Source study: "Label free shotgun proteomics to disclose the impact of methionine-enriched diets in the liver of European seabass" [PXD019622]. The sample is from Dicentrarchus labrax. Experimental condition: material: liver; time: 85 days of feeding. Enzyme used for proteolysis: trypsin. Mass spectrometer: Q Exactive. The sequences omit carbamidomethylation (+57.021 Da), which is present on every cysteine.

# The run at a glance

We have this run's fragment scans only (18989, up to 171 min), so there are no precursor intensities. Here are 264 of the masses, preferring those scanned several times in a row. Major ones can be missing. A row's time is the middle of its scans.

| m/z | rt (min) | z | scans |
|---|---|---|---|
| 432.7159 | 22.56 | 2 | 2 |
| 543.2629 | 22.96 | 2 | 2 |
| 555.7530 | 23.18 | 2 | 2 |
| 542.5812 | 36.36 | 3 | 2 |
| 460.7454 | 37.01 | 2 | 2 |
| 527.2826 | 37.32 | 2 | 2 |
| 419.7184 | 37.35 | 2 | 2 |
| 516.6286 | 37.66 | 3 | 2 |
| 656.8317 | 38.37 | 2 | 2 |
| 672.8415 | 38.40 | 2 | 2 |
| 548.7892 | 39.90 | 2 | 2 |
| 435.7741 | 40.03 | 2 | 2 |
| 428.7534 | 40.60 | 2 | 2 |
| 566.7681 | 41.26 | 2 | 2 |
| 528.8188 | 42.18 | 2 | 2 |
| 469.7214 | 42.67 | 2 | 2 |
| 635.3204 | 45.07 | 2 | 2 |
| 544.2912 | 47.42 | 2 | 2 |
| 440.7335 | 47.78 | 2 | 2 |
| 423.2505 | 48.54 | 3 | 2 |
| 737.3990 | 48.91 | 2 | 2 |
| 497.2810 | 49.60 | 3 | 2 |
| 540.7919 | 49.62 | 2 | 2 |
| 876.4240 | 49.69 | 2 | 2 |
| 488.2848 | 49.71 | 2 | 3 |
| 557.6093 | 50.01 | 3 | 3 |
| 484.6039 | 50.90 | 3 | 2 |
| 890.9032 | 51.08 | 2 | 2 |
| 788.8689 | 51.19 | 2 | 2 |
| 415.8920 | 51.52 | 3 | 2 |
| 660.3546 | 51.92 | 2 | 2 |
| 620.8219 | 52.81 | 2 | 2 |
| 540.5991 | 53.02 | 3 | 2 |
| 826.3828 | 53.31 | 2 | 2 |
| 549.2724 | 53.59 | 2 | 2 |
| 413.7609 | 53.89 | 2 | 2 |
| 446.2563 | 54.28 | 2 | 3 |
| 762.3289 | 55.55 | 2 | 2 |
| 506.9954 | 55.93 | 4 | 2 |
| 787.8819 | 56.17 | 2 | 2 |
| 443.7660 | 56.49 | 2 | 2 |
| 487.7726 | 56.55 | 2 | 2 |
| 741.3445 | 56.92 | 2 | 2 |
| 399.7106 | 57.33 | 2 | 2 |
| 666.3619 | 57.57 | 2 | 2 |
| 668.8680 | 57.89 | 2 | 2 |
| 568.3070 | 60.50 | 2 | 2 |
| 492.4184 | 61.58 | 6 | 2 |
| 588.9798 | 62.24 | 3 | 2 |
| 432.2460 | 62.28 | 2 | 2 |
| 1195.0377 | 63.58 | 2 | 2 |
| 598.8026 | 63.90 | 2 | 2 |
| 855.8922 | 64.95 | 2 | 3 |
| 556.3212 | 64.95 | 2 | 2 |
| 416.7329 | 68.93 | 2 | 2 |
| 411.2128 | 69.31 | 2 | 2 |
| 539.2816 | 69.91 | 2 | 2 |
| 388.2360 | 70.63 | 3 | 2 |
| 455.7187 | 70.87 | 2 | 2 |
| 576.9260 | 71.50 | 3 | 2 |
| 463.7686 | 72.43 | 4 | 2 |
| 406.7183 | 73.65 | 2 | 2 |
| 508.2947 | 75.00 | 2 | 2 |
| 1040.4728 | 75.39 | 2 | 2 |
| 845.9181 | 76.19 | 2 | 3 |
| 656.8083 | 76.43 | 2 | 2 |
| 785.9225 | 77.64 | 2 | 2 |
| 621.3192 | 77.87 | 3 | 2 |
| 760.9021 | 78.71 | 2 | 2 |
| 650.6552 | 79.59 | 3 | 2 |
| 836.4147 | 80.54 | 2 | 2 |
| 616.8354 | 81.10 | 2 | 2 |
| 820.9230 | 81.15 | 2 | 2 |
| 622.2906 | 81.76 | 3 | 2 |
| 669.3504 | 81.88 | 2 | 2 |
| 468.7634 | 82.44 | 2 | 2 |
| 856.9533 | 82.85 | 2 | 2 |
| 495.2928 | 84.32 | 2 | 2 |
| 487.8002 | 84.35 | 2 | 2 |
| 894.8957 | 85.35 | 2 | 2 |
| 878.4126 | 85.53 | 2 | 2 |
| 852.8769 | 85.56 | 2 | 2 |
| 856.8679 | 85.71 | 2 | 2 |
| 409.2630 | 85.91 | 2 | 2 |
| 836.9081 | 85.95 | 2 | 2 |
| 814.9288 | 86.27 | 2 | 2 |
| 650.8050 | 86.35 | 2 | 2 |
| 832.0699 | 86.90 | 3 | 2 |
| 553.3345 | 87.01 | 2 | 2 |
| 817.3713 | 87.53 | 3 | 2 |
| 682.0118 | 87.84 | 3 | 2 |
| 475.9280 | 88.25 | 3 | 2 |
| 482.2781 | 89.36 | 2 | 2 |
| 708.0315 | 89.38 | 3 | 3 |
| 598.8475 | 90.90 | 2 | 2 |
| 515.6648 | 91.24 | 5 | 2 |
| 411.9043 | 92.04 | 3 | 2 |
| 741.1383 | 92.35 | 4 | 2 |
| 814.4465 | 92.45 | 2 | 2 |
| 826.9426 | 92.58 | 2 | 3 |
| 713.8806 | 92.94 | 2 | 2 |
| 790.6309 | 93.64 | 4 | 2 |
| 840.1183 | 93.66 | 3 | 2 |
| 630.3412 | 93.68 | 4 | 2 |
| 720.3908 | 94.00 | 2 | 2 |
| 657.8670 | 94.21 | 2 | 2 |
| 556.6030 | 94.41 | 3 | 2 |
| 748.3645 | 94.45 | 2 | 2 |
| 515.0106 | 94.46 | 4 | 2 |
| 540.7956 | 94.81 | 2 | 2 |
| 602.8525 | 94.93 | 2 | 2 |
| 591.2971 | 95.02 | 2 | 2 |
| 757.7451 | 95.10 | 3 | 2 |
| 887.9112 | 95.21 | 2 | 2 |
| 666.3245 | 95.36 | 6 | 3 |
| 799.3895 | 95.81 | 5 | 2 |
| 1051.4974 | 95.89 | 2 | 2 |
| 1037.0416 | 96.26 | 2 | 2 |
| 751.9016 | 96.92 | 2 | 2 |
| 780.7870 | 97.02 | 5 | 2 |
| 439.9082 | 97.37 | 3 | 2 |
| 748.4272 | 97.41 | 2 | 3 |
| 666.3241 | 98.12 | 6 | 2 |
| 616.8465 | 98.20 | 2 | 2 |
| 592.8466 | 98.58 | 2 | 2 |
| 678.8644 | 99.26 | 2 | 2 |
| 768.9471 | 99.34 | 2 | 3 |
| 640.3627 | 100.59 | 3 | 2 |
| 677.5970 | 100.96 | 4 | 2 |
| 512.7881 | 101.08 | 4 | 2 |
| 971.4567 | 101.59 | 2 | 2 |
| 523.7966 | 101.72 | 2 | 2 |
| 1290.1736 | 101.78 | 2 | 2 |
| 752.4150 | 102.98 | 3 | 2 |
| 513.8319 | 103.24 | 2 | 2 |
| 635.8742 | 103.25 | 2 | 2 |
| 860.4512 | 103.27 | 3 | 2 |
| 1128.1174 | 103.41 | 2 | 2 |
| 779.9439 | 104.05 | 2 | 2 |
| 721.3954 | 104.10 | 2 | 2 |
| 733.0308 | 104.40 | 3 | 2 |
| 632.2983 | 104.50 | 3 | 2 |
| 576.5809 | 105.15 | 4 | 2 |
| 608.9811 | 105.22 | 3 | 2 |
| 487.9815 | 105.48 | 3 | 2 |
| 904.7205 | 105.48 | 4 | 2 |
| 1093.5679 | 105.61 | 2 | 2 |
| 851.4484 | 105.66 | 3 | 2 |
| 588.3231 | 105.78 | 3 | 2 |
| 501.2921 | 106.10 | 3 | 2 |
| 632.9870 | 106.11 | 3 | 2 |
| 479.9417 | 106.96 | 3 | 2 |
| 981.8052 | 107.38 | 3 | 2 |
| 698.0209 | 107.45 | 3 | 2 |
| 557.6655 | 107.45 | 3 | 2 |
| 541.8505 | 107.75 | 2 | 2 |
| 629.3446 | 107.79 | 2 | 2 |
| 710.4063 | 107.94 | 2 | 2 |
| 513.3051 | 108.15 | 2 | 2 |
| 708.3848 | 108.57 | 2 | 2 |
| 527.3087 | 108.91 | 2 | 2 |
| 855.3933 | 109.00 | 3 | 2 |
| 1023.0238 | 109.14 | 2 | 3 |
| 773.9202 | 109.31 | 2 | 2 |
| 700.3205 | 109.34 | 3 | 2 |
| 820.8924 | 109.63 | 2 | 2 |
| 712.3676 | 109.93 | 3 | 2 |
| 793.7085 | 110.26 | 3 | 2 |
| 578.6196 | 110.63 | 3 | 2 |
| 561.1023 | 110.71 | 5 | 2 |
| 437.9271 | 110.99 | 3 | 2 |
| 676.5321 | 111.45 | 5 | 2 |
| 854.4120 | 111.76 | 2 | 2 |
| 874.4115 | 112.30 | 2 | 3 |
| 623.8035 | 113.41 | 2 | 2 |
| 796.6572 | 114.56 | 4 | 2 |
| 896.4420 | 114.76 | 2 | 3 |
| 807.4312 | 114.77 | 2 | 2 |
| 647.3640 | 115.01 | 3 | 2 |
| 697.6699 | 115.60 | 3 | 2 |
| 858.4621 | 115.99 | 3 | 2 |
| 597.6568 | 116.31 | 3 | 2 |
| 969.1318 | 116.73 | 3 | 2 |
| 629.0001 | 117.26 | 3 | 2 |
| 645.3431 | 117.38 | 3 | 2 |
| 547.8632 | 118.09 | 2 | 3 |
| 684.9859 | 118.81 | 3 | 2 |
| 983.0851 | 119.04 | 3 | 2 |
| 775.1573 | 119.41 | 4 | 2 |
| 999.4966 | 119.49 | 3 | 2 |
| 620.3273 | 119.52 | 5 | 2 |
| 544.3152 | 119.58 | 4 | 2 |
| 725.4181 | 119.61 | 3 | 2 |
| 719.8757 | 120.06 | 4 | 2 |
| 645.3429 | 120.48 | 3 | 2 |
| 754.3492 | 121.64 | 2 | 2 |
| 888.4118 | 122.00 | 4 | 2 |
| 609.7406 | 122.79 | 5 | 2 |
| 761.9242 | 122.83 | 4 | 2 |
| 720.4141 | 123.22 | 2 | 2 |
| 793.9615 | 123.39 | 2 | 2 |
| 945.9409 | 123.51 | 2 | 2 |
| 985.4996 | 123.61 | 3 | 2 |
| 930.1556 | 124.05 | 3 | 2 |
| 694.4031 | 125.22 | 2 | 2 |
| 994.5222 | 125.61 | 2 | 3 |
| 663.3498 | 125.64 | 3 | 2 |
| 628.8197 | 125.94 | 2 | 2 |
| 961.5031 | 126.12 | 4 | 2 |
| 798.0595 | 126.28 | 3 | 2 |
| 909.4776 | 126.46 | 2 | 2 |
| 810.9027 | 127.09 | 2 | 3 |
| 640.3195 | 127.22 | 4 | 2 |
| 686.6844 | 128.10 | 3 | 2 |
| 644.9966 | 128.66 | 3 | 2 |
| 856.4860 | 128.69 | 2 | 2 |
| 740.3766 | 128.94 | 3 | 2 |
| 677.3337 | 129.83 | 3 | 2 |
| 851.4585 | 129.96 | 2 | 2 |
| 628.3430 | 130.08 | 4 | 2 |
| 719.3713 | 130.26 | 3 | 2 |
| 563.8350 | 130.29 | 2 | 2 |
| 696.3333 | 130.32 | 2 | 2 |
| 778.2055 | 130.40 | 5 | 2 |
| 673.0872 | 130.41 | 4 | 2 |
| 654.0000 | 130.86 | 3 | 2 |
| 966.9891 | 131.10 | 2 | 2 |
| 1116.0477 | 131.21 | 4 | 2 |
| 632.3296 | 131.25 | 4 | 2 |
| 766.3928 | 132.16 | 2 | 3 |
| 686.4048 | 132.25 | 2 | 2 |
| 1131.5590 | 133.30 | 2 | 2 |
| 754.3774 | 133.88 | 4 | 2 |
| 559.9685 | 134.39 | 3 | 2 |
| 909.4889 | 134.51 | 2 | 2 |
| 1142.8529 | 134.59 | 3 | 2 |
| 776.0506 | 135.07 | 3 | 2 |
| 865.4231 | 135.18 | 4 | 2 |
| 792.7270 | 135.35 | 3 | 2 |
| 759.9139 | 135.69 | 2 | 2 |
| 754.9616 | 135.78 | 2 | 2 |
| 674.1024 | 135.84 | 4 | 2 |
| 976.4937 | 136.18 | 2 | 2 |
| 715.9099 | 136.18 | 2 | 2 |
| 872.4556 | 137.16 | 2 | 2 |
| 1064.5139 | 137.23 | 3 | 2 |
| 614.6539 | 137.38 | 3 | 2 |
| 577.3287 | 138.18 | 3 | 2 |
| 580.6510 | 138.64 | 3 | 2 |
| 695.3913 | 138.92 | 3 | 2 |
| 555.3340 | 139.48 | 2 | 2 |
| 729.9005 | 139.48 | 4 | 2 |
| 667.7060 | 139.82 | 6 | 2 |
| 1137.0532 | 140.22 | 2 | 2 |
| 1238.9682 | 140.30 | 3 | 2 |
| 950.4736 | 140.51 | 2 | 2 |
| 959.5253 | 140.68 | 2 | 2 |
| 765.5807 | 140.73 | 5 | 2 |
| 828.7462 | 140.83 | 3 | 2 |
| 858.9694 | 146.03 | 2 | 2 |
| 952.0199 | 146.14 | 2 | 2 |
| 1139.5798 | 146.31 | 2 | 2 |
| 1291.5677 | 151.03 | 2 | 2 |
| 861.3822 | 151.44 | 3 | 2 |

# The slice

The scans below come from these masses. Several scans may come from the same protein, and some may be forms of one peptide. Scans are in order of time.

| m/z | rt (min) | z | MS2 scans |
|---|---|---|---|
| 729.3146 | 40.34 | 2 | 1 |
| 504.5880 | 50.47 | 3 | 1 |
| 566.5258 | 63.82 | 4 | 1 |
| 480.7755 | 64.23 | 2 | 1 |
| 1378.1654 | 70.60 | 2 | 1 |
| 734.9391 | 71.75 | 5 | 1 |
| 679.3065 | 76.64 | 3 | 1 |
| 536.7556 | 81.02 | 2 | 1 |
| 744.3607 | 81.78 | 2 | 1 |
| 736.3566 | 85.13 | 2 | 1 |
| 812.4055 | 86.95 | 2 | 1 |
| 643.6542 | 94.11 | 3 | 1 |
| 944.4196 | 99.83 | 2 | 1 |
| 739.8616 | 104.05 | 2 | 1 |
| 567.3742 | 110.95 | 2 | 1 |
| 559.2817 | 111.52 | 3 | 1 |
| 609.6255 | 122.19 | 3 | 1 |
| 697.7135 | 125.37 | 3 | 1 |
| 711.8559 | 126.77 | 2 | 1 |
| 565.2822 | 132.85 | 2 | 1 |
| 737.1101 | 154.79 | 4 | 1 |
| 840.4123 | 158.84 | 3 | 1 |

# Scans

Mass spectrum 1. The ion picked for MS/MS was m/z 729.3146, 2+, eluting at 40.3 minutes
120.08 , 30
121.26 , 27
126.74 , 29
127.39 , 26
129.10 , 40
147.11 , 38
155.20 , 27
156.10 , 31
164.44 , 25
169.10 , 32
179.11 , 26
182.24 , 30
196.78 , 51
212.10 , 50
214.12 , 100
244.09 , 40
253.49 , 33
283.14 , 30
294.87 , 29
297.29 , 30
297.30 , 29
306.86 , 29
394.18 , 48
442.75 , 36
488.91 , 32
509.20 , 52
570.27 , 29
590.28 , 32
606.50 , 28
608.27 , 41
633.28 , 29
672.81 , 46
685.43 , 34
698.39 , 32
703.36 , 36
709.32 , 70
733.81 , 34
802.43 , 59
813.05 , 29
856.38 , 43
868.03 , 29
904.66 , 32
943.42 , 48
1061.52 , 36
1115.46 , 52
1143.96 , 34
Best match: VNEDGSFTVDCSK
Reliability: confident
Protein: Filamin C, gamma b (actin binding protein 280) (LOC127374452, A0A8C4HEM5)
What each peak is:
m/z 120.08: immonium F
m/z 129.10: y1-18
m/z 147.11: y1
m/z 214.12: b2
m/z 394.18: y3
m/z 509.20: y4
m/z 608.27: y5
m/z 709.32: y6
m/z 856.38: y7
m/z 943.42: y8
m/z 1115.46: y10

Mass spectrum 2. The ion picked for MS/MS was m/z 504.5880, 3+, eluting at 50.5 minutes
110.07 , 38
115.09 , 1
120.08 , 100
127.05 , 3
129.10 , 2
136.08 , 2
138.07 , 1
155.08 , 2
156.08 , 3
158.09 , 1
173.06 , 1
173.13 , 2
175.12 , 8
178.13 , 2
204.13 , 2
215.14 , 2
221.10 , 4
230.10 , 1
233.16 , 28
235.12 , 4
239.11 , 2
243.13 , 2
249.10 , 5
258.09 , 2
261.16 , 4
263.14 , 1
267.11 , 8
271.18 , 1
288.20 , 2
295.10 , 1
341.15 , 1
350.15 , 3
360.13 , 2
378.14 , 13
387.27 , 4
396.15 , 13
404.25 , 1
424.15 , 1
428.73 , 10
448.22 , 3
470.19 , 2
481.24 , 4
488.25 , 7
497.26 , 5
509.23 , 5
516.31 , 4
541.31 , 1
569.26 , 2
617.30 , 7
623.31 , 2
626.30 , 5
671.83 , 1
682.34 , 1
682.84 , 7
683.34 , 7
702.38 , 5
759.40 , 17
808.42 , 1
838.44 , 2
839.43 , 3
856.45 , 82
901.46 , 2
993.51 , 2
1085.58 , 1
Best match: FLEEHPGGEEVLR
Reliability: confident
Protein: Cytochrome b5 (cyb5a, A0A8C4NQ54)
What each peak is:
m/z 110.07: immonium H
m/z 120.08: immonium F
m/z 155.08: int(PG)
m/z 158.09: y1-17
m/z 175.12: y1
m/z 215.14: int(LE-28)
m/z 233.16: a2
m/z 235.12: int(HP)
m/z 239.11: int(EH-28)
m/z 243.13: int(LE)
m/z 249.10: int(EH-18)
m/z 261.16: b2
m/z 267.11: int(EH)
m/z 271.18: y2-17
m/z 288.20: y2
m/z 341.15: int(PGGE)
m/z 378.14: int(EEH-18)
m/z 387.27: y3
m/z 396.15: int(EEH)
m/z 428.73: y8^2+
m/z 470.19: int(PGGEE)
m/z 488.25: y9-18^2+
m/z 497.26: y9^2+
m/z 509.23: int(LEEH)
m/z 516.31: y4
m/z 569.26: int(PGGEEV)
m/z 617.30: y11-18^2+
m/z 626.30: y11^2+
m/z 682.84: y12^2+
m/z 683.34: y12^2+ isotope
m/z 702.38: y6
m/z 759.40: y7
m/z 838.44: y8-18
m/z 839.43: y8-17
m/z 856.45: y8
m/z 993.51: y9

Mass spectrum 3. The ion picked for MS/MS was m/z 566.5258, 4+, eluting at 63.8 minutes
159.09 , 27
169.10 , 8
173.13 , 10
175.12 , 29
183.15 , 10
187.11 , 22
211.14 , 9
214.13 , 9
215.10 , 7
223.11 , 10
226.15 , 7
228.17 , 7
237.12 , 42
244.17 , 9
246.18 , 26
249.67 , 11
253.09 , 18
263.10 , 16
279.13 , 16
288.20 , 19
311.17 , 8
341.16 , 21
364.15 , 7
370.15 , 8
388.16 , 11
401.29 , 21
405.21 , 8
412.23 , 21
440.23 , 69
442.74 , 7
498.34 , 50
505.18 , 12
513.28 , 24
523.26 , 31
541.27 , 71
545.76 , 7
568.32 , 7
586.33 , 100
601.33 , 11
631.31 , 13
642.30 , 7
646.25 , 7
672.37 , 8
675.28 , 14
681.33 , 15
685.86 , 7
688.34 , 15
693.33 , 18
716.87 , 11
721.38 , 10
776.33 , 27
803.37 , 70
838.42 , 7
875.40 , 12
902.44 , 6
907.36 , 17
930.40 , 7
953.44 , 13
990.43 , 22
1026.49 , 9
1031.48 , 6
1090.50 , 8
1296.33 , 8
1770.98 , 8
Best match: RGPETFDVTGLHDHDPGWVK
Reliability: confident
Protein: Chitinase domain-containing protein 1 (chid1, A0A8C4EY49)
What each peak is:
m/z 159.09: immonium W
m/z 187.11: int(DV-28)
m/z 214.13: b2
m/z 215.10: int(DV)
m/z 228.17: y2-18
m/z 246.18: y2
m/z 253.09: int(HD)
m/z 263.10: int(FD)
m/z 341.16: int(PGW)
m/z 364.15: int(TFD)
m/z 412.23: a4
m/z 440.23: b4
m/z 505.18: int(HDHD)
m/z 513.28: a5
m/z 523.26: b5-18
m/z 541.27: b5
m/z 545.76: y9^2+
m/z 586.33: y5
m/z 681.33: y12^2+
m/z 688.34: b6
m/z 803.37: b7
m/z 838.42: y7
m/z 902.44: b8
m/z 953.44: y8
m/z 1090.50: y9

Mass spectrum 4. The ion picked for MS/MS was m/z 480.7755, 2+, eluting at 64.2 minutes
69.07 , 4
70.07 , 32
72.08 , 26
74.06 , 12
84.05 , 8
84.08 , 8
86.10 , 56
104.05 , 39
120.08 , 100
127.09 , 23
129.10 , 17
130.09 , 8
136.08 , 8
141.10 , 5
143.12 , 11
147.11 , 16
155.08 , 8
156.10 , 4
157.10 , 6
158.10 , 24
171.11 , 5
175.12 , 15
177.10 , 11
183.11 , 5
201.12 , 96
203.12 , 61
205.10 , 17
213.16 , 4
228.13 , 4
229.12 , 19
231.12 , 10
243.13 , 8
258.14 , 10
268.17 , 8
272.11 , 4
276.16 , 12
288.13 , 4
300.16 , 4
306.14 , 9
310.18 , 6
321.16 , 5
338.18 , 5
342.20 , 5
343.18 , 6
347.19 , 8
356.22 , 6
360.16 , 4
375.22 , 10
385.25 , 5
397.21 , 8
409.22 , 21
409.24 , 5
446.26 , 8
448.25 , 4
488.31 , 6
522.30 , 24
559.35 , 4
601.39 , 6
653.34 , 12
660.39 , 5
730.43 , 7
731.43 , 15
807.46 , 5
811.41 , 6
Best match: MVELIVEK
Reliability: probable
Protein: Queuosine 5'-phosphate N-glycosylase/hydrolase (A0A8C4HHJ2)
What each peak is:
m/z 72.08: immonium V
m/z 84.05: immonium E-18
m/z 84.08: immonium K-17
m/z 86.10: immonium L/I
m/z 104.05: immonium M
m/z 129.10: y1-18
m/z 130.09: y1-17
m/z 147.11: y1
m/z 203.12: a2
m/z 231.12: b2
m/z 258.14: y2-18
m/z 276.16: y2
m/z 342.20: int(VEL)
m/z 356.22: int(ELI)
m/z 360.16: b3
m/z 375.22: y3
m/z 488.31: y4
m/z 601.39: y5
m/z 730.43: y6
Another precursor seems to contribute: DIATIVAEK [z=2] - b2 229.12, b3 300.16, y3 347.19, y4 446.26, y5 559.35, y6 660.39, y7 731.43

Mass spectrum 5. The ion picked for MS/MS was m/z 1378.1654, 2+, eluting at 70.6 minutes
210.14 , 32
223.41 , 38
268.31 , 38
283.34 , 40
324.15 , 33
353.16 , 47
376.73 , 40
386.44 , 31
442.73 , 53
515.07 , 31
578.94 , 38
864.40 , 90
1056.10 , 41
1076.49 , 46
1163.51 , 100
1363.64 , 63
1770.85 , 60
Best match: TNHIGHTGFLNTVTVSPDGSLCASGGR
Reliability: possible
Protein: Small ribosomal subunit protein RACK1 (rack1, A0A8P4K825), if the peptide is right
What each peak is:
m/z 353.16: b3
m/z 864.40: y9
m/z 1076.49: y11
m/z 1163.51: y12
m/z 1363.64: y14

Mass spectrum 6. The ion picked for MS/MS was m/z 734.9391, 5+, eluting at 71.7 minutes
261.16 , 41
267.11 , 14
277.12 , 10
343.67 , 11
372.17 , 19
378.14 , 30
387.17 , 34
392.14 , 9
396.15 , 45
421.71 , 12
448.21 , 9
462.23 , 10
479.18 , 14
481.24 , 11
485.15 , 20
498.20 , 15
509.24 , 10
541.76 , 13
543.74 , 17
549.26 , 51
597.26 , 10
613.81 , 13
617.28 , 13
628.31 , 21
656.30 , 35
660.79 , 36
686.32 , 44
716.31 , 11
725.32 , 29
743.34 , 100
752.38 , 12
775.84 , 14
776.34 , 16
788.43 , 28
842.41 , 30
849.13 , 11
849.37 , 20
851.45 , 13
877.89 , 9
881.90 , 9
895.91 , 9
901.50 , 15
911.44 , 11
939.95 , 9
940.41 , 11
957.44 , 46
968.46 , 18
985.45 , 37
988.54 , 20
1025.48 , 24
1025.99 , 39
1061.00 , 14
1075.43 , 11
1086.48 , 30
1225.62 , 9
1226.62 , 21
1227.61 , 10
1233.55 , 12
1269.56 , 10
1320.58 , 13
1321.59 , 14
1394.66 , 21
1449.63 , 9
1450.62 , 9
Best match: FLEEHPGGEEVLREQAGGNATESFEDVGHSTDAR
Reliability: confident
Protein: Cytochrome b5 (cyb5a, A0A8C4NQ54)
What each peak is:
m/z 261.16: b2
m/z 267.11: int(EH)
m/z 277.12: int(FE)
m/z 343.67: y6^2+
m/z 372.17: y7^2+
m/z 378.14: int(EEH-18)
m/z 392.14: int(FED)
m/z 396.15: int(EEH)
m/z 421.71: y8^2+
m/z 462.23: y4
m/z 479.18: int(SFED)
m/z 509.24: int(LEEH)
m/z 543.74: y10^2+
m/z 549.26: y5
m/z 617.28: y11^2+
m/z 628.31: a5
m/z 656.30: b5
m/z 660.79: y12^2+
m/z 686.32: y6
m/z 716.31: y13-18^2+
m/z 725.32: y13^2+
m/z 743.34: y7
m/z 775.84: y14^2+
m/z 776.34: y14^2+ isotope
m/z 842.41: y8
m/z 911.44: b16^2+
m/z 939.95: b17^2+
m/z 940.41: y9-17
m/z 957.44: y9
m/z 968.46: b18^2+
m/z 1025.48: b19^2+
m/z 1025.99: b19^2+ isotope
m/z 1061.00: b20^2+
m/z 1086.48: y10
m/z 1233.55: y11
m/z 1320.58: y12
m/z 1321.59: y12 isotope
m/z 1449.63: y13

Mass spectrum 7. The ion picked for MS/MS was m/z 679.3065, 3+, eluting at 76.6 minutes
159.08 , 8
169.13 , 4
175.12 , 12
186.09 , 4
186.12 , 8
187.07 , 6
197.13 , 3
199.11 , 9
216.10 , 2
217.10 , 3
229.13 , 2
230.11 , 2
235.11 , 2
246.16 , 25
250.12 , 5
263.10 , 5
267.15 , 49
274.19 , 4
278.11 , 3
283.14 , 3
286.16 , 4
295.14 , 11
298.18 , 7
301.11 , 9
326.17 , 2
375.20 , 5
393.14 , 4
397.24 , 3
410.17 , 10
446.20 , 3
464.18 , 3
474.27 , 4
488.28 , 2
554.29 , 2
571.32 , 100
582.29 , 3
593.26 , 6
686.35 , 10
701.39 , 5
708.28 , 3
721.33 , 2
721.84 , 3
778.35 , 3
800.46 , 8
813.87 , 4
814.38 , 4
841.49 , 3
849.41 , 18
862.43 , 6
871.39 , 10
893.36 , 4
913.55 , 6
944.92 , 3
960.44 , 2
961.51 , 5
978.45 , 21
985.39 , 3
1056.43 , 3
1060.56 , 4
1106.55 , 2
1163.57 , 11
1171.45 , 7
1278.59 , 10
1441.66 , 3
Best match: FFDANYDGKEYDPVEAR
Reliability: confident
Protein: Microtubule-associated protein RP/EB family member 1 (mapre1b, A0A8C4EEX5)
What each peak is:
m/z 159.08: int(DA-28)
m/z 169.13: int(PV-28)
m/z 175.12: y1
m/z 186.09: int(AN)
m/z 186.12: int(GK)
m/z 187.07: int(DA)
m/z 197.13: int(PV)
m/z 229.13: y2-17
m/z 235.11: int(FD-28)
m/z 246.16: y2
m/z 250.12: int(NY-28)
m/z 263.10: int(FD)
m/z 267.15: a2
m/z 278.11: int(NY)
m/z 286.16: y5^2+
m/z 295.14: b2
m/z 301.11: int(DAN)
m/z 326.17: int(PVE)
m/z 375.20: y3
m/z 393.14: int(NYD)
m/z 410.17: b3
m/z 464.18: int(DANY)
m/z 474.27: y4
m/z 554.29: y5-17
m/z 571.32: y5
m/z 582.29: y10^2+
m/z 686.35: y6
m/z 721.33: y12^2+
m/z 721.84: y12^2+ isotope
m/z 778.35: y13^2+
m/z 813.87: y14^2+
m/z 814.38: y14^2+ isotope
m/z 849.41: y7
m/z 871.39: y15^2+
m/z 944.92: y16^2+
m/z 960.44: y8-18
m/z 978.45: y8
m/z 1106.55: y9
m/z 1163.57: y10
m/z 1278.59: y11
m/z 1441.66: y12

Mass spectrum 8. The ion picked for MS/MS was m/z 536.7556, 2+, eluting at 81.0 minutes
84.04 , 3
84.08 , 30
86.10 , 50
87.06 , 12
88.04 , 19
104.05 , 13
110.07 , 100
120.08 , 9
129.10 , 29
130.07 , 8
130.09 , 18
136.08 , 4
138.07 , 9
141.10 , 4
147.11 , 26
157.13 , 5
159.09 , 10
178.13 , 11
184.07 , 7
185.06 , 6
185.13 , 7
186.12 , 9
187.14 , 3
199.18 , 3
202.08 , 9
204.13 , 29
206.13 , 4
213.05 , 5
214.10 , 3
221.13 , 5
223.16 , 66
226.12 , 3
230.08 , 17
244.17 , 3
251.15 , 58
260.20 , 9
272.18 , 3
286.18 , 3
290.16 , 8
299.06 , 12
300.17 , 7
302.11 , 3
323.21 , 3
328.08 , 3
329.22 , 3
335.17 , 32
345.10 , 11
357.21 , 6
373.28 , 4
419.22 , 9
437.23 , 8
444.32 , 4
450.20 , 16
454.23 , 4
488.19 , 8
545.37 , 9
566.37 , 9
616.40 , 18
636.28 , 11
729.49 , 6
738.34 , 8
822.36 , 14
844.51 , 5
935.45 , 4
Best match: HLWWDMGK
Reliability: confident
Protein: Succinate dehydrogenase cytochrome b560 subunit, mitochondrial (SDHC, A0A172EAM1)
What each peak is:
m/z 84.08: immonium K-17
m/z 86.10: immonium L/I
m/z 88.04: immonium D
m/z 104.05: immonium M
m/z 110.07: immonium H
m/z 129.10: y1-18
m/z 130.09: y1-17
m/z 147.11: y1
m/z 159.09: immonium W
m/z 186.12: y2-18
m/z 204.13: y2
m/z 223.16: a2
m/z 251.15: b2
m/z 272.18: int(LW-28)
m/z 300.17: int(LW)
m/z 302.11: int(WD)
m/z 335.17: y3
m/z 419.22: b3-18
m/z 437.23: b3
m/z 450.20: y4
m/z 488.19: int(WWD)
m/z 636.28: y5
m/z 738.34: b5
m/z 822.36: y6
m/z 935.45: y7
Another precursor seems to contribute: NDDLATAILK [z=2] - b2 230.08, y2 260.20, b3 345.10, y3 373.28, y4 444.32, y5 545.37, y6 616.40, y7 729.49, y8 844.51

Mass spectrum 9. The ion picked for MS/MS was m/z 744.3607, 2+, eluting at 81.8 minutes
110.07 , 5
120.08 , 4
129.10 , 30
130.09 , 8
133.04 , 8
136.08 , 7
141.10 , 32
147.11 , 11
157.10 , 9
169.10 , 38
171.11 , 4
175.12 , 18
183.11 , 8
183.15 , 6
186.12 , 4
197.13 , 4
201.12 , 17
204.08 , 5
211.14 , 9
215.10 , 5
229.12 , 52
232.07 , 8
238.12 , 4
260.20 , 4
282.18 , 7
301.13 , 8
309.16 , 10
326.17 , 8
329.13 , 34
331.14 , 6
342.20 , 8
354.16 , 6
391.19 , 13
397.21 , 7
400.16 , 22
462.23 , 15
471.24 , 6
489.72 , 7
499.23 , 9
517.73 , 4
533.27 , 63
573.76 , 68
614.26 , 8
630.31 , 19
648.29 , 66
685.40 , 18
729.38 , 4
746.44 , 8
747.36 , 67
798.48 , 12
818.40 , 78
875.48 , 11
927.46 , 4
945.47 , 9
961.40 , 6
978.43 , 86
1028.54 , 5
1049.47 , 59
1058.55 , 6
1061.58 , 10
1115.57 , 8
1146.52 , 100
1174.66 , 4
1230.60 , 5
Best match: LDLPACAVDAASER
Reliability: confident
Protein: Beta-ureidopropionase (upb1, A0A8C4EA78)
What each peak is:
m/z 133.04: immonium C(cam)
m/z 141.10: int(PA-28)
m/z 169.10: int(PA)
m/z 171.11: int(AV)
m/z 175.12: y1
m/z 183.15: int(LP-28)
m/z 201.12: a2
m/z 204.08: int(AC-28)
m/z 211.14: int(LP)
m/z 215.10: int(VD)
m/z 229.12: b2
m/z 232.07: int(AC)
m/z 282.18: int(LPA)
m/z 326.17: int(DLP)
m/z 329.13: int(PAC)
m/z 331.14: int(CAV)
m/z 342.20: b3
m/z 391.19: y3
m/z 397.21: int(DLPA)
m/z 400.16: int(PACA)
m/z 462.23: y4
m/z 489.72: y9^2+
m/z 499.23: int(PACAV)
m/z 533.27: y5
m/z 573.76: y11^2+
m/z 614.26: int(PACAVD)
m/z 630.31: y12^2+
m/z 648.29: y6
m/z 747.36: y7
m/z 818.40: y8
m/z 961.40: y9-17
m/z 978.43: y9
m/z 1049.47: y10
m/z 1146.52: y11

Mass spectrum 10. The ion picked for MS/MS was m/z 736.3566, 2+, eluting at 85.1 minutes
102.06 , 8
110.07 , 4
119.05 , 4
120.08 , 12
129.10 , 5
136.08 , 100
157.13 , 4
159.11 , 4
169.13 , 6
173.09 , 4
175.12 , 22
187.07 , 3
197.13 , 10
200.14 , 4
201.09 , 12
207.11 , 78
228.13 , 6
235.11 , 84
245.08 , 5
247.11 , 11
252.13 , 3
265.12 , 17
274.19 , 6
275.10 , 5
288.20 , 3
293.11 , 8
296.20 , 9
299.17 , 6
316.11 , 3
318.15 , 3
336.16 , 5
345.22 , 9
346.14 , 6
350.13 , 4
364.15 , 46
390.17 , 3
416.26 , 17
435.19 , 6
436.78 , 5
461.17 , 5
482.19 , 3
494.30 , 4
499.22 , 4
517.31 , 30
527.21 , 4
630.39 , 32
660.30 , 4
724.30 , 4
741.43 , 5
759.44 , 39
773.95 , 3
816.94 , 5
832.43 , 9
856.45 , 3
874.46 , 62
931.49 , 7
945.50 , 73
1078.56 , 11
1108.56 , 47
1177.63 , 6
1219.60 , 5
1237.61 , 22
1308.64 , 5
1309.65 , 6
Best match: YAEYADELTAAVR
Reliability: confident
Protein: Beta-ureidopropionase (upb1, A0A8C4EA78)
What each peak is:
m/z 102.06: immonium E
m/z 136.08: immonium Y
m/z 173.09: int(TA)
m/z 175.12: y1
m/z 187.07: int(AD)
m/z 201.09: int(AE)
m/z 207.11: a2
m/z 235.11: b2
m/z 245.08: int(DE)
m/z 265.12: int(EY-28)
m/z 274.19: y2
m/z 275.10: int(EY-18)
m/z 293.11: int(EY)
m/z 316.11: int(ADE)
m/z 336.16: a3
m/z 345.22: y3
m/z 346.14: b3-18
m/z 350.13: int(YAD)
m/z 364.15: b3
m/z 416.26: y4
m/z 435.19: int(AEYA)
m/z 499.22: a4
m/z 517.31: y5
m/z 527.21: b4
m/z 630.39: y6
m/z 741.43: y7-18
m/z 759.44: y7
m/z 856.45: y8-18
m/z 874.46: y8
m/z 945.50: y9
m/z 1108.56: y10
m/z 1219.60: y11-18
m/z 1237.61: y11
m/z 1308.64: y12
m/z 1309.65: y12 isotope

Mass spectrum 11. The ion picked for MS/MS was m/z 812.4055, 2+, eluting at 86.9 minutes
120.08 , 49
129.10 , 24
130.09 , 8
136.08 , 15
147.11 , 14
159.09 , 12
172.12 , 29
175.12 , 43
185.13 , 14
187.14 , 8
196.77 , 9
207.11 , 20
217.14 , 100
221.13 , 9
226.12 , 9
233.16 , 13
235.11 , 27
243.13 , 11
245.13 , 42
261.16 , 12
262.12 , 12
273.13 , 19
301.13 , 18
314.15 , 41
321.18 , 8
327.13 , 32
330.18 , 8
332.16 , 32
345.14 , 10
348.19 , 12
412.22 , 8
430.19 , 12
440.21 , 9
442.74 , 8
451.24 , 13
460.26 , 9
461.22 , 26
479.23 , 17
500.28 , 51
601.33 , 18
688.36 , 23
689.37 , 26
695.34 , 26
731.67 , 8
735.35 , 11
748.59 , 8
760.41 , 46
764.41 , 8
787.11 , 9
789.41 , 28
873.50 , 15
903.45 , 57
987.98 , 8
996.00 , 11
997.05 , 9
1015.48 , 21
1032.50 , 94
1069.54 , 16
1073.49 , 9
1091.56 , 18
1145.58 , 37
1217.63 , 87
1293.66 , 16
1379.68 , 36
Best match: MISFIENTSTPVER
Reliability: confident
Protein: TBC1 domain family member 23 (tbc1d23, A0A8C4F0N7)
What each peak is:
m/z 120.08: immonium F
m/z 175.12: y1
m/z 207.11: int(SF-28)
m/z 217.14: a2
m/z 233.16: int(FI-28)
m/z 235.11: int(SF)
m/z 243.13: int(IE)
m/z 245.13: b2
m/z 261.16: int(FI)
m/z 314.15: b3-18
m/z 327.13: int(ENT-18)
m/z 330.18: int(ISF-18)
m/z 332.16: b3
m/z 345.14: int(ENT)
m/z 348.19: int(ISF)
m/z 451.24: a4
m/z 461.22: b4-18
m/z 479.23: b4
m/z 500.28: y4
m/z 601.33: y5
m/z 688.36: y6
m/z 789.41: y7
m/z 903.45: y8
m/z 1015.48: y9-17
m/z 1032.50: y9
m/z 1145.58: y10
m/z 1379.68: y12

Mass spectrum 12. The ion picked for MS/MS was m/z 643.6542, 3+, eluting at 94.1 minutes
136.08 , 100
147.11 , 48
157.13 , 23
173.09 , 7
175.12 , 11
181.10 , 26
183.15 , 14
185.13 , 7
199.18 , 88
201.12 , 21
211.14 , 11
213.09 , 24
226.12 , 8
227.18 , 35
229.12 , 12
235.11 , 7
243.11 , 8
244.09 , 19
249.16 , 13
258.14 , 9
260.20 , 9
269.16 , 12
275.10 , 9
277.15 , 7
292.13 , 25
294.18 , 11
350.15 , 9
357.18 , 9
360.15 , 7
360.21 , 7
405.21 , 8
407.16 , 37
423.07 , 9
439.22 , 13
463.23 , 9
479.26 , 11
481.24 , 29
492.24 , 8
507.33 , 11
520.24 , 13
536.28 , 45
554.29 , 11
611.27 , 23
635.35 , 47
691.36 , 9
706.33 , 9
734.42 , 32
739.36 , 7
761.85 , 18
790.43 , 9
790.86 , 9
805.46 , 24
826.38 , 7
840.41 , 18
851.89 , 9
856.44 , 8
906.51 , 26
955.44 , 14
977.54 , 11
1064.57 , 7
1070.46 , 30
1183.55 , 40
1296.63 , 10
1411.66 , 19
Best match: ILYQDILDDTKGDYEK
Reliability: confident
Protein: Annexin (anxa1a, A0A8P4KE11)
What each peak is:
m/z 136.08: immonium Y
m/z 147.11: y1
m/z 199.18: a2
m/z 201.12: int(DI-28)
m/z 227.18: b2
m/z 229.12: int(DI)
m/z 244.09: int(QD)
m/z 249.16: int(LY-28)
m/z 258.14: y2-18
m/z 277.15: int(LY)
m/z 292.13: int(YQ)
m/z 357.18: int(QDI)
m/z 405.21: int(LYQ)
m/z 407.16: int(YQD)
m/z 439.22: y3
m/z 520.24: int(LYQD)
m/z 611.27: y5
m/z 706.33: y12^2+
m/z 739.36: y6
m/z 761.85: y13-17^2+
m/z 840.41: y7
m/z 851.89: y14^2+
m/z 955.44: y8
m/z 1070.46: y9
m/z 1183.55: y10
m/z 1296.63: y11
m/z 1411.66: y12

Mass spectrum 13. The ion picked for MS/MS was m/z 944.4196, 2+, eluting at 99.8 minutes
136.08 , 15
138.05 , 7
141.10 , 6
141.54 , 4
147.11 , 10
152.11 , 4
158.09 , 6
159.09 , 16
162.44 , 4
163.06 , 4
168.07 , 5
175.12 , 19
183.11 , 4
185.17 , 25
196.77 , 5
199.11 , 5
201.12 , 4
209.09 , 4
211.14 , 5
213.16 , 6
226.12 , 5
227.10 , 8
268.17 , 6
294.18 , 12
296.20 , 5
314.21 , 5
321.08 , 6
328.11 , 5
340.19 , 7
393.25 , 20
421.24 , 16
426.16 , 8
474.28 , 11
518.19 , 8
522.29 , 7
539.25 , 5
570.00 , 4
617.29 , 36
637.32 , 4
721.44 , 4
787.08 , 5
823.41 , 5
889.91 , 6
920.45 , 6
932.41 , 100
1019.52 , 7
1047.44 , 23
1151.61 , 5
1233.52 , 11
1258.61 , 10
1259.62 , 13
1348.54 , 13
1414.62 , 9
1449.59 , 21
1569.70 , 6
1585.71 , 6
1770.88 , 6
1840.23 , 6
Best match: EPLVTDWDPSMPESER
Reliability: probable
Protein: Ig-like domain-containing protein (A0A8P4GT64)
What each peak is:
m/z 158.09: y1-17
m/z 159.09: immonium W
m/z 175.12: y1
m/z 183.11: int(VT-18)
m/z 185.17: int(LV-28)
m/z 199.11: a2
m/z 201.12: int(VT)
m/z 209.09: b2-18
m/z 211.14: int(PL)
m/z 213.16: int(LV)
m/z 227.10: b2
m/z 296.20: int(LVT-18)
m/z 314.21: int(LVT)
m/z 340.19: b3
m/z 421.24: b4-18
m/z 518.19: int(TDWD)
m/z 522.29: b5-18
m/z 617.29: y5
m/z 637.32: b6-18
m/z 932.41: y8
m/z 1047.44: y9
m/z 1233.52: y10
m/z 1348.54: y11
m/z 1449.59: y12

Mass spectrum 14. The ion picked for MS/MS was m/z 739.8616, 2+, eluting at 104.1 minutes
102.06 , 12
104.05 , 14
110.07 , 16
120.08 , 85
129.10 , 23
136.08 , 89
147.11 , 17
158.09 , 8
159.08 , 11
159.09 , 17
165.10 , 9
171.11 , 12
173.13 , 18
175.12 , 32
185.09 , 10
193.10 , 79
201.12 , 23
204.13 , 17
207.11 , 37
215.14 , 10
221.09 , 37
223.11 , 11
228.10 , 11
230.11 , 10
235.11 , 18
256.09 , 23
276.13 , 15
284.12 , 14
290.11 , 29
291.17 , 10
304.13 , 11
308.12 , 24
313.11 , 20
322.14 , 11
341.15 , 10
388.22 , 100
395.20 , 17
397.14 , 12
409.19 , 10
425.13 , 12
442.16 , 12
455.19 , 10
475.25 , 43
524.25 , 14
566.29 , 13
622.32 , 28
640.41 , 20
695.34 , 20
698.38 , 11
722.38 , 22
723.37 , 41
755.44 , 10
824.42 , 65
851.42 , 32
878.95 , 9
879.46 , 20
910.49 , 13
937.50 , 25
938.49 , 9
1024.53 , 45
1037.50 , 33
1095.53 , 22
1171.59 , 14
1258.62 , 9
Best match: unidentified

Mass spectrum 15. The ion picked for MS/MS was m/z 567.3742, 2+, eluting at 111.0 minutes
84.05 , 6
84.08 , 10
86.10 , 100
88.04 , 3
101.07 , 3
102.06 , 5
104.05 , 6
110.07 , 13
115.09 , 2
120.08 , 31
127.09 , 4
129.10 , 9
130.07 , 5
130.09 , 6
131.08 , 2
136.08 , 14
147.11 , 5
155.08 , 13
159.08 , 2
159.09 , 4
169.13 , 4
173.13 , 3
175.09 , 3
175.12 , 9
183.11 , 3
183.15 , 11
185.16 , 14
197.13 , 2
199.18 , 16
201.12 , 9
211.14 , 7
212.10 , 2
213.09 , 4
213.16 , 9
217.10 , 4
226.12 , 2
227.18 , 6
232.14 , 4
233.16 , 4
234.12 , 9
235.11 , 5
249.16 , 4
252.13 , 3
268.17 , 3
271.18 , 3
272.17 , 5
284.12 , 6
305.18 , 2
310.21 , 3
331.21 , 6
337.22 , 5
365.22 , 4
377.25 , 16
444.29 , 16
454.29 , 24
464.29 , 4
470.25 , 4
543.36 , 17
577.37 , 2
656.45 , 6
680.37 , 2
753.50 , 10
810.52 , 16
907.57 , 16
Best match: ILPGPLVLVGR
Reliability: confident
Protein: Cytosolic endo-beta-N-acetylglucosaminidase (engase, A0A8C4IRS7)
What each peak is:
m/z 86.10: immonium L/I
m/z 127.09: int(PG-28)
m/z 155.08: int(PG)
m/z 175.12: y1
m/z 183.15: int(LP-28)
m/z 185.16: int(LV-28)
m/z 199.18: a2
m/z 211.14: int(LP)
m/z 213.16: int(LV)
m/z 227.18: b2
m/z 232.14: y2
m/z 252.13: int(PGP)
m/z 268.17: int(LPG)
m/z 310.21: int(PLV)
m/z 331.21: y3
m/z 365.22: int(LPGP)
m/z 377.25: y7^2+
m/z 444.29: y4
m/z 454.29: y9^2+
m/z 464.29: int(PGPLV)
m/z 543.36: y5
m/z 577.37: int(PGPLVL)
m/z 656.45: y6
m/z 753.50: y7
m/z 810.52: y8
m/z 907.57: y9

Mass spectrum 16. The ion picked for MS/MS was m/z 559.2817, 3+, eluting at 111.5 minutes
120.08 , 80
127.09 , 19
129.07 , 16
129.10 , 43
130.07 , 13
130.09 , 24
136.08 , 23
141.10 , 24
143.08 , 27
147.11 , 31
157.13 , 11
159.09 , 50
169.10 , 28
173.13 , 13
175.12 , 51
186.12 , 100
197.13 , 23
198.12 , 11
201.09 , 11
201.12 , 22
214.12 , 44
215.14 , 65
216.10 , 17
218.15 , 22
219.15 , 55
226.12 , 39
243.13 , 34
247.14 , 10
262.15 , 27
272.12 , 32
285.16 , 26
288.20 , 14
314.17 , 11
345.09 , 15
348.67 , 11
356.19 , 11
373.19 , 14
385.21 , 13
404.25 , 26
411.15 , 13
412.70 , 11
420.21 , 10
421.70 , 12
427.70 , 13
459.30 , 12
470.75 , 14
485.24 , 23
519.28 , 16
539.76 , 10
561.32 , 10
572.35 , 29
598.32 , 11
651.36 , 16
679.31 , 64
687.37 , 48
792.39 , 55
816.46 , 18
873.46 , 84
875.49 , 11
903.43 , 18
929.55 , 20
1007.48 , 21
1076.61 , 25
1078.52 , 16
Best match: NVAAEIASQLCDSVAK
Reliability: confident
Protein: SRP receptor subunit alpha (srpra, A0A8C4EMB8)
What each peak is:
m/z 129.10: y1-18
m/z 130.09: y1-17
m/z 147.11: y1
m/z 186.12: a2
m/z 201.12: y2-17
m/z 214.12: b2
m/z 218.15: y2
m/z 272.12: int(AAE)
m/z 285.16: b3
m/z 314.17: int(AEI)
m/z 356.19: b4
m/z 385.21: int(AAEI)
m/z 404.25: y4
m/z 485.24: b5
m/z 519.28: y5
m/z 539.76: y10^2+
m/z 598.32: b6
m/z 679.31: y6
m/z 792.39: y7
m/z 903.43: y8-17
m/z 1007.48: y9
m/z 1078.52: y10

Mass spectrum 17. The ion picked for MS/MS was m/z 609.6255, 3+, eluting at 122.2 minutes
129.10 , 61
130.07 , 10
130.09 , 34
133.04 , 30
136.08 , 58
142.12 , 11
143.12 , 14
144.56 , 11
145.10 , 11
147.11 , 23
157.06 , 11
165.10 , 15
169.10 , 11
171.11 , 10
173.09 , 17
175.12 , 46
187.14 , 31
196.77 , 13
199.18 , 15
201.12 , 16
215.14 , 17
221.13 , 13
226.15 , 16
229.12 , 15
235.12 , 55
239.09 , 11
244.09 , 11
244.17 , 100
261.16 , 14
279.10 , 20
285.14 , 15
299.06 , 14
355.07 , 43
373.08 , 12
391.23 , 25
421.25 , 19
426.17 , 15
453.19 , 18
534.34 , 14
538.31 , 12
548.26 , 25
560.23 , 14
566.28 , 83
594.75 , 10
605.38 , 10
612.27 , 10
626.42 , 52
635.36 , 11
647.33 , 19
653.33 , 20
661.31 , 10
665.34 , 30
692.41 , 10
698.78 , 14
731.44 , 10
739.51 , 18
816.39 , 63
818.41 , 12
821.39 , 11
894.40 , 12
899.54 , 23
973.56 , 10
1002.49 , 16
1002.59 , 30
Best match: HPSMLVCSVYDFFPK
Reliability: confident
Protein: Ig-like domain-containing protein (A0A8P4GT64)
What each peak is:
m/z 129.10: y1-18
m/z 130.09: y1-17
m/z 133.04: immonium C(cam)
m/z 136.08: immonium Y
m/z 147.11: y1
m/z 226.15: y2-18
m/z 235.12: b2
m/z 244.17: y2
m/z 279.10: int(YD)
m/z 391.23: y3
m/z 426.17: int(YDF)
m/z 453.19: b4
m/z 538.31: y4
m/z 548.26: b5-18
m/z 566.28: b5
m/z 647.33: b6-18
m/z 653.33: y5
m/z 665.34: b6
m/z 816.39: y6
m/z 894.40: b8-18
m/z 1002.49: y8

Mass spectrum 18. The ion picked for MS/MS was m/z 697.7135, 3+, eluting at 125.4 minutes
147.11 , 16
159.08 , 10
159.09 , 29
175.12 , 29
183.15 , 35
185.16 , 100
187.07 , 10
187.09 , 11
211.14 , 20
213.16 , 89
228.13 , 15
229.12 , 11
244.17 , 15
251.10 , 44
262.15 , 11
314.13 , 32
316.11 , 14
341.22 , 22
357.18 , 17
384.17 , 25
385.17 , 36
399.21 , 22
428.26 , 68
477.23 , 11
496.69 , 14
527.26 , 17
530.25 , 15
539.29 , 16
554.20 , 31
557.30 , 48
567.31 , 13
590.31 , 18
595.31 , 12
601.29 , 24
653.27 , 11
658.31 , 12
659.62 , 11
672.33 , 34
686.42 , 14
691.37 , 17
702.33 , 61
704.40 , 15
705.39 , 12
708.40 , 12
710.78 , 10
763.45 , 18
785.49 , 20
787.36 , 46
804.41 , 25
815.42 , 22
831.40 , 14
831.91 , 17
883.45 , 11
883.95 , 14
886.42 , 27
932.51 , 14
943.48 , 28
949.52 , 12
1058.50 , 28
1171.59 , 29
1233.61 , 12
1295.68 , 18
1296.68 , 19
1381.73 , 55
Best match: IVLPTDAPILDQITAMHSR
Reliability: confident
Protein: Beta-ureidopropionase (upb1, A0A8C4EA78)
What each peak is:
m/z 175.12: y1
m/z 185.16: a2
m/z 213.16: b2
m/z 262.15: y2
m/z 314.13: int(PTD)
m/z 357.18: int(LDQ)
m/z 385.17: int(PTDA)
m/z 399.21: y3
m/z 530.25: y4
m/z 567.31: int(PILDQ)
m/z 595.31: int(PTDAPI)
m/z 601.29: y5
m/z 691.37: y12^2+
m/z 702.33: y6
m/z 815.42: y7
m/z 883.45: y16^2+
m/z 883.95: y16^2+ isotope
m/z 943.48: y8
m/z 1058.50: y9
m/z 1171.59: y10
m/z 1381.73: y12

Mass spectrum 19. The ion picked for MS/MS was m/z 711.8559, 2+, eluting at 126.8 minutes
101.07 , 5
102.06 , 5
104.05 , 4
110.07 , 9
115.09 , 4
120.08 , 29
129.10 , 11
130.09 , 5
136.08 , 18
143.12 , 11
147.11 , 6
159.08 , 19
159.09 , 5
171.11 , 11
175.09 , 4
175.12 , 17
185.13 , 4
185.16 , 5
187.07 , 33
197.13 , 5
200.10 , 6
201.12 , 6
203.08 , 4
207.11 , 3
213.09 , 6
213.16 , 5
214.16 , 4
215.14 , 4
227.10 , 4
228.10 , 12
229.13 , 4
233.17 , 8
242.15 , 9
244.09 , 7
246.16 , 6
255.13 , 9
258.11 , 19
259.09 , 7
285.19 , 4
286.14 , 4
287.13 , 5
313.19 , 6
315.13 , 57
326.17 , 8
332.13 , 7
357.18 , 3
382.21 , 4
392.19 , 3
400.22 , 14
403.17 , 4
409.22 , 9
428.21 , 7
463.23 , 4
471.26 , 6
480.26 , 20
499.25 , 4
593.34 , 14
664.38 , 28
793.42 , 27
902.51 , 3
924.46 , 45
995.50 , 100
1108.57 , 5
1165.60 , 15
Best match: DAAGIAMEAIAYAR
Reliability: confident
Protein: SRP receptor subunit alpha (srpra, A0A8C4EMB8)
What each peak is:
m/z 102.06: immonium E
m/z 104.05: immonium M
m/z 136.08: immonium Y
m/z 143.12: int(GI-28)
m/z 159.08: a2
m/z 171.11: int(GI)
m/z 175.09: int(AM-28)
m/z 175.12: y1
m/z 185.13: int(IA)
m/z 187.07: b2
m/z 200.10: int(AAG)
m/z 203.08: int(AM)
m/z 229.13: y2-17
m/z 242.15: int(AGI)
m/z 246.16: y2
m/z 258.11: b3
m/z 287.13: a4
m/z 313.19: int(AAGI)
m/z 315.13: b4
m/z 332.13: int(AME)
m/z 392.19: y3-17
m/z 400.22: a5
m/z 403.17: int(AMEA)
m/z 409.22: y3
m/z 428.21: b5
m/z 463.23: y4-17
m/z 471.26: a6
m/z 480.26: y4
m/z 499.25: b6
m/z 593.34: y5
m/z 664.38: y6
m/z 793.42: y7
m/z 924.46: y8
m/z 995.50: y9
m/z 1108.57: y10
m/z 1165.60: y11

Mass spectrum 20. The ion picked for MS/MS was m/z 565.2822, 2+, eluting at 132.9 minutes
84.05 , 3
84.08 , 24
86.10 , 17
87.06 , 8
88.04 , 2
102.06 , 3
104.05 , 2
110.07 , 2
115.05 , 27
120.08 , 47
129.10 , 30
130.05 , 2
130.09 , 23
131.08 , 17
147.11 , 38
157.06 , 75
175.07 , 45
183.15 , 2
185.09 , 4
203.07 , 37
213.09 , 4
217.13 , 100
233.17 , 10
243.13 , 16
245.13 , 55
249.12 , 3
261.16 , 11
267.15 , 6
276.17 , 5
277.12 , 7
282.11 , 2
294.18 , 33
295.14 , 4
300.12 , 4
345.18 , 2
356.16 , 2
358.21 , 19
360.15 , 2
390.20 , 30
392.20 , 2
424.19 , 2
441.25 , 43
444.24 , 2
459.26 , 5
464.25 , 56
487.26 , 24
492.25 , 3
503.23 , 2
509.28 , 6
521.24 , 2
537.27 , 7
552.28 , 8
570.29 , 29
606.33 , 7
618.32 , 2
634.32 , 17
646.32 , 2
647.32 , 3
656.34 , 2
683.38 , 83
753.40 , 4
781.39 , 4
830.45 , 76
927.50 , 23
Best match: SDPFLEFFK
Reliability: confident
Protein: Cpne1 protein (CPNE1, E6ZGF6)
What each peak is:
m/z 84.05: immonium E-18
m/z 84.08: immonium K-17
m/z 86.10: immonium L/I
m/z 88.04: immonium D
m/z 102.06: immonium E
m/z 120.08: immonium F
m/z 129.10: y1-18
m/z 130.09: y1-17
m/z 147.11: y1
m/z 175.07: a2
m/z 185.09: int(DP-28)
m/z 203.07: b2
m/z 213.09: int(DP)
m/z 217.13: int(PF-28)
m/z 233.17: int(FL-28)
m/z 243.13: int(LE)
m/z 245.13: int(PF)
m/z 249.12: int(EF-28)
m/z 261.16: int(FL)
m/z 267.15: int(FF-28)
m/z 276.17: y2-18
m/z 277.12: int(EF)
m/z 282.11: b3-18
m/z 294.18: y2
m/z 295.14: int(FF)
m/z 300.12: b3
m/z 358.21: int(PFL)
m/z 360.15: int(DPF)
m/z 390.20: int(FLE)
m/z 424.19: int(EFF)
m/z 441.25: y3
m/z 464.25: y7^2+
m/z 487.26: int(PFLE)
m/z 537.27: int(FLEF)
m/z 552.28: y4-18
m/z 570.29: y4
m/z 634.32: int(PFLEF)
m/z 683.38: y5
m/z 781.39: int(PFLEFF)
m/z 830.45: y6
m/z 927.50: y7

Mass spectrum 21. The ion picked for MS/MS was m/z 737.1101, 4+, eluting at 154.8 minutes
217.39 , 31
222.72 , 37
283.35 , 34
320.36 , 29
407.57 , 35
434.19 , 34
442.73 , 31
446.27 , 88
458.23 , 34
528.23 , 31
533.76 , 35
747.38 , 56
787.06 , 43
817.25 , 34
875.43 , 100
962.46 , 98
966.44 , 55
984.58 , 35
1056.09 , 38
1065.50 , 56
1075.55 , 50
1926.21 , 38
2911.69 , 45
Best match: GHSHFVSDVVISSDGQFALSGAWDGTLR
Reliability: probable
Protein: Small ribosomal subunit protein RACK1 (rack1, A0A8P4K825)
What each peak is:
m/z 434.19: b8^2+
m/z 446.27: y4
m/z 747.38: y6
m/z 875.43: y8
m/z 962.46: y9
m/z 966.44: b9
m/z 1065.50: b10
m/z 1075.55: y10

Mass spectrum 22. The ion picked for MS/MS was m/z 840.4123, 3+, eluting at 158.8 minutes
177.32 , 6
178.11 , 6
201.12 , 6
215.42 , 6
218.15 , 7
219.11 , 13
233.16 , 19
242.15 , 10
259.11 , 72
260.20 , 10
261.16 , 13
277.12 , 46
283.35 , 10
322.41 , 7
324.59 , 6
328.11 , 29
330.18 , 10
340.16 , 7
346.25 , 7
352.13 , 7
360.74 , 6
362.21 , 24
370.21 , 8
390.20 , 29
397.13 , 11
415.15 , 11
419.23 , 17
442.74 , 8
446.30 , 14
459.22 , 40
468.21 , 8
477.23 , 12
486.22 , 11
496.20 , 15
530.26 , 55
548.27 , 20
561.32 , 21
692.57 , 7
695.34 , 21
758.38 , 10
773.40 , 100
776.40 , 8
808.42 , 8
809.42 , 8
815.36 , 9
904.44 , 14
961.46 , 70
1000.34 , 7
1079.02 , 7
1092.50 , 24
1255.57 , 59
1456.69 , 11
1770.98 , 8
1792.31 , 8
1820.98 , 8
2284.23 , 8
Best match: [+42.0106]-SFISAFLQQTVYMGMPDDSVLK
Reliability: confident
Protein: Annexin (anxa1a, A0A8P4KE11)
What each peak is:
m/z 201.12: int(IS)
m/z 219.11: int(AF)
m/z 233.16: int(FI-28)
m/z 242.15: int(LQ)
m/z 259.11: b2-18
m/z 260.20: y2
m/z 261.16: int(FI)
m/z 277.12: b2
m/z 328.11: int(PDD)
m/z 352.13: int(YMG)
m/z 362.21: a3
m/z 370.21: int(LQQ)
m/z 390.20: b3
m/z 415.15: int(PDDS)
m/z 419.23: int(FISA)
m/z 446.30: y4
m/z 459.22: b4-18
m/z 477.23: b4
m/z 530.26: b5-18
m/z 548.27: b5
m/z 561.32: y5
m/z 695.34: b6
m/z 773.40: y7
m/z 808.42: b7
m/z 904.44: y8
m/z 961.46: y9
m/z 1092.50: y10
m/z 1255.57: y11

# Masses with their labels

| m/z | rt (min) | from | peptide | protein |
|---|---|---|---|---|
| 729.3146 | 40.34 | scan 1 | VNEDGSFTVDCSK | Filamin C, gamma b (actin binding protein 280) (A0A8C4HEM5) |
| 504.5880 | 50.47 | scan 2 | FLEEHPGGEEVLR | cyb5a |
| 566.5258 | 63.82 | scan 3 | RGPETFDVTGLHDHDPGWVK | chid1 |
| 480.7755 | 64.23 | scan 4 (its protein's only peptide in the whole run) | MVELIVEK | Queuosine 5'-phosphate N-glycosylase/hydrolase (A0A8C4HHJ2) (rests on one peptide) |
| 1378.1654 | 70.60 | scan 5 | TNHIGHTGFLNTVTVSPDGSLCASGGR (uncertain) | rack1, if the peptide is right |
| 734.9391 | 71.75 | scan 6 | FLEEHPGGEEVLREQAGGNATESFEDVGHSTDAR | cyb5a |
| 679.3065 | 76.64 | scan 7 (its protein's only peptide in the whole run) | FFDANYDGKEYDPVEAR | mapre1b (rests on one peptide) |
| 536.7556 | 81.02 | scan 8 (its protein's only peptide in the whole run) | HLWWDMGK | SDHC (rests on one peptide) |
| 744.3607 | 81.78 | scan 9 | LDLPACAVDAASER | upb1 |
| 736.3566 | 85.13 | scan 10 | YAEYADELTAAVR | upb1 |
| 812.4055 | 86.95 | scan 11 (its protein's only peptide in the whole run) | MISFIENTSTPVER | tbc1d23 (rests on one peptide) |
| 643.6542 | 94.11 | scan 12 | ILYQDILDDTKGDYEK | anxa1a |
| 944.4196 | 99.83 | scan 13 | EPLVTDWDPSMPESER | Ig-like domain-containing protein (A0A8P4GT64) |
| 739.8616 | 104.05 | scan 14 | unlabelled | - |
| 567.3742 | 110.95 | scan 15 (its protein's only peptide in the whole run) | ILPGPLVLVGR | engase (rests on one peptide) |
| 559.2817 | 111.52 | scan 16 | NVAAEIASQLCDSVAK | srpra |
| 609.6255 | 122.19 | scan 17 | HPSMLVCSVYDFFPK | Ig-like domain-containing protein (A0A8P4GT64) |
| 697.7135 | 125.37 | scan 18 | IVLPTDAPILDQITAMHSR | upb1 |
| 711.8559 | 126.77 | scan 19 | DAAGIAMEAIAYAR | srpra |
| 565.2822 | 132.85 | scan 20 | SDPFLEFFK | CPNE1 |
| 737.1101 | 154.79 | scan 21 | GHSHFVSDVVISSDGQFALSGAWDGTLR | rack1 |
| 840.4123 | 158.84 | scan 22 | [+42.0106]-SFISAFLQQTVYMGMPDDSVLK | anxa1a |

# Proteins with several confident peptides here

- Scans 2 and 6: 2 peptides of Cytochrome b5 (cyb5a, A0A8C4NQ54). These scans cover residues 42-75 of its 137 residues.
- Scans 9, 10 and 18: 3 peptides of Beta-ureidopropionase (upb1, A0A8C4EA78). These scans cover residues 37-50, 81-99 and 361-373 of its 383 residues.
- Scans 12 and 22: 2 peptides of Annexin (anxa1a, A0A8P4KE11). These scans cover residues 2-23 and 312-327 of its 337 residues.
- Scans 13 and 17: 2 peptides of Ig-like domain-containing protein (A0A8P4GT64). These scans cover residues 128-142 and 199-214 of its 251 residues.
- Scans 16 and 19: 2 peptides of SRP receptor subunit alpha (srpra, A0A8C4EMB8). These scans cover residues 371-386 and 515-528 of its 656 residues.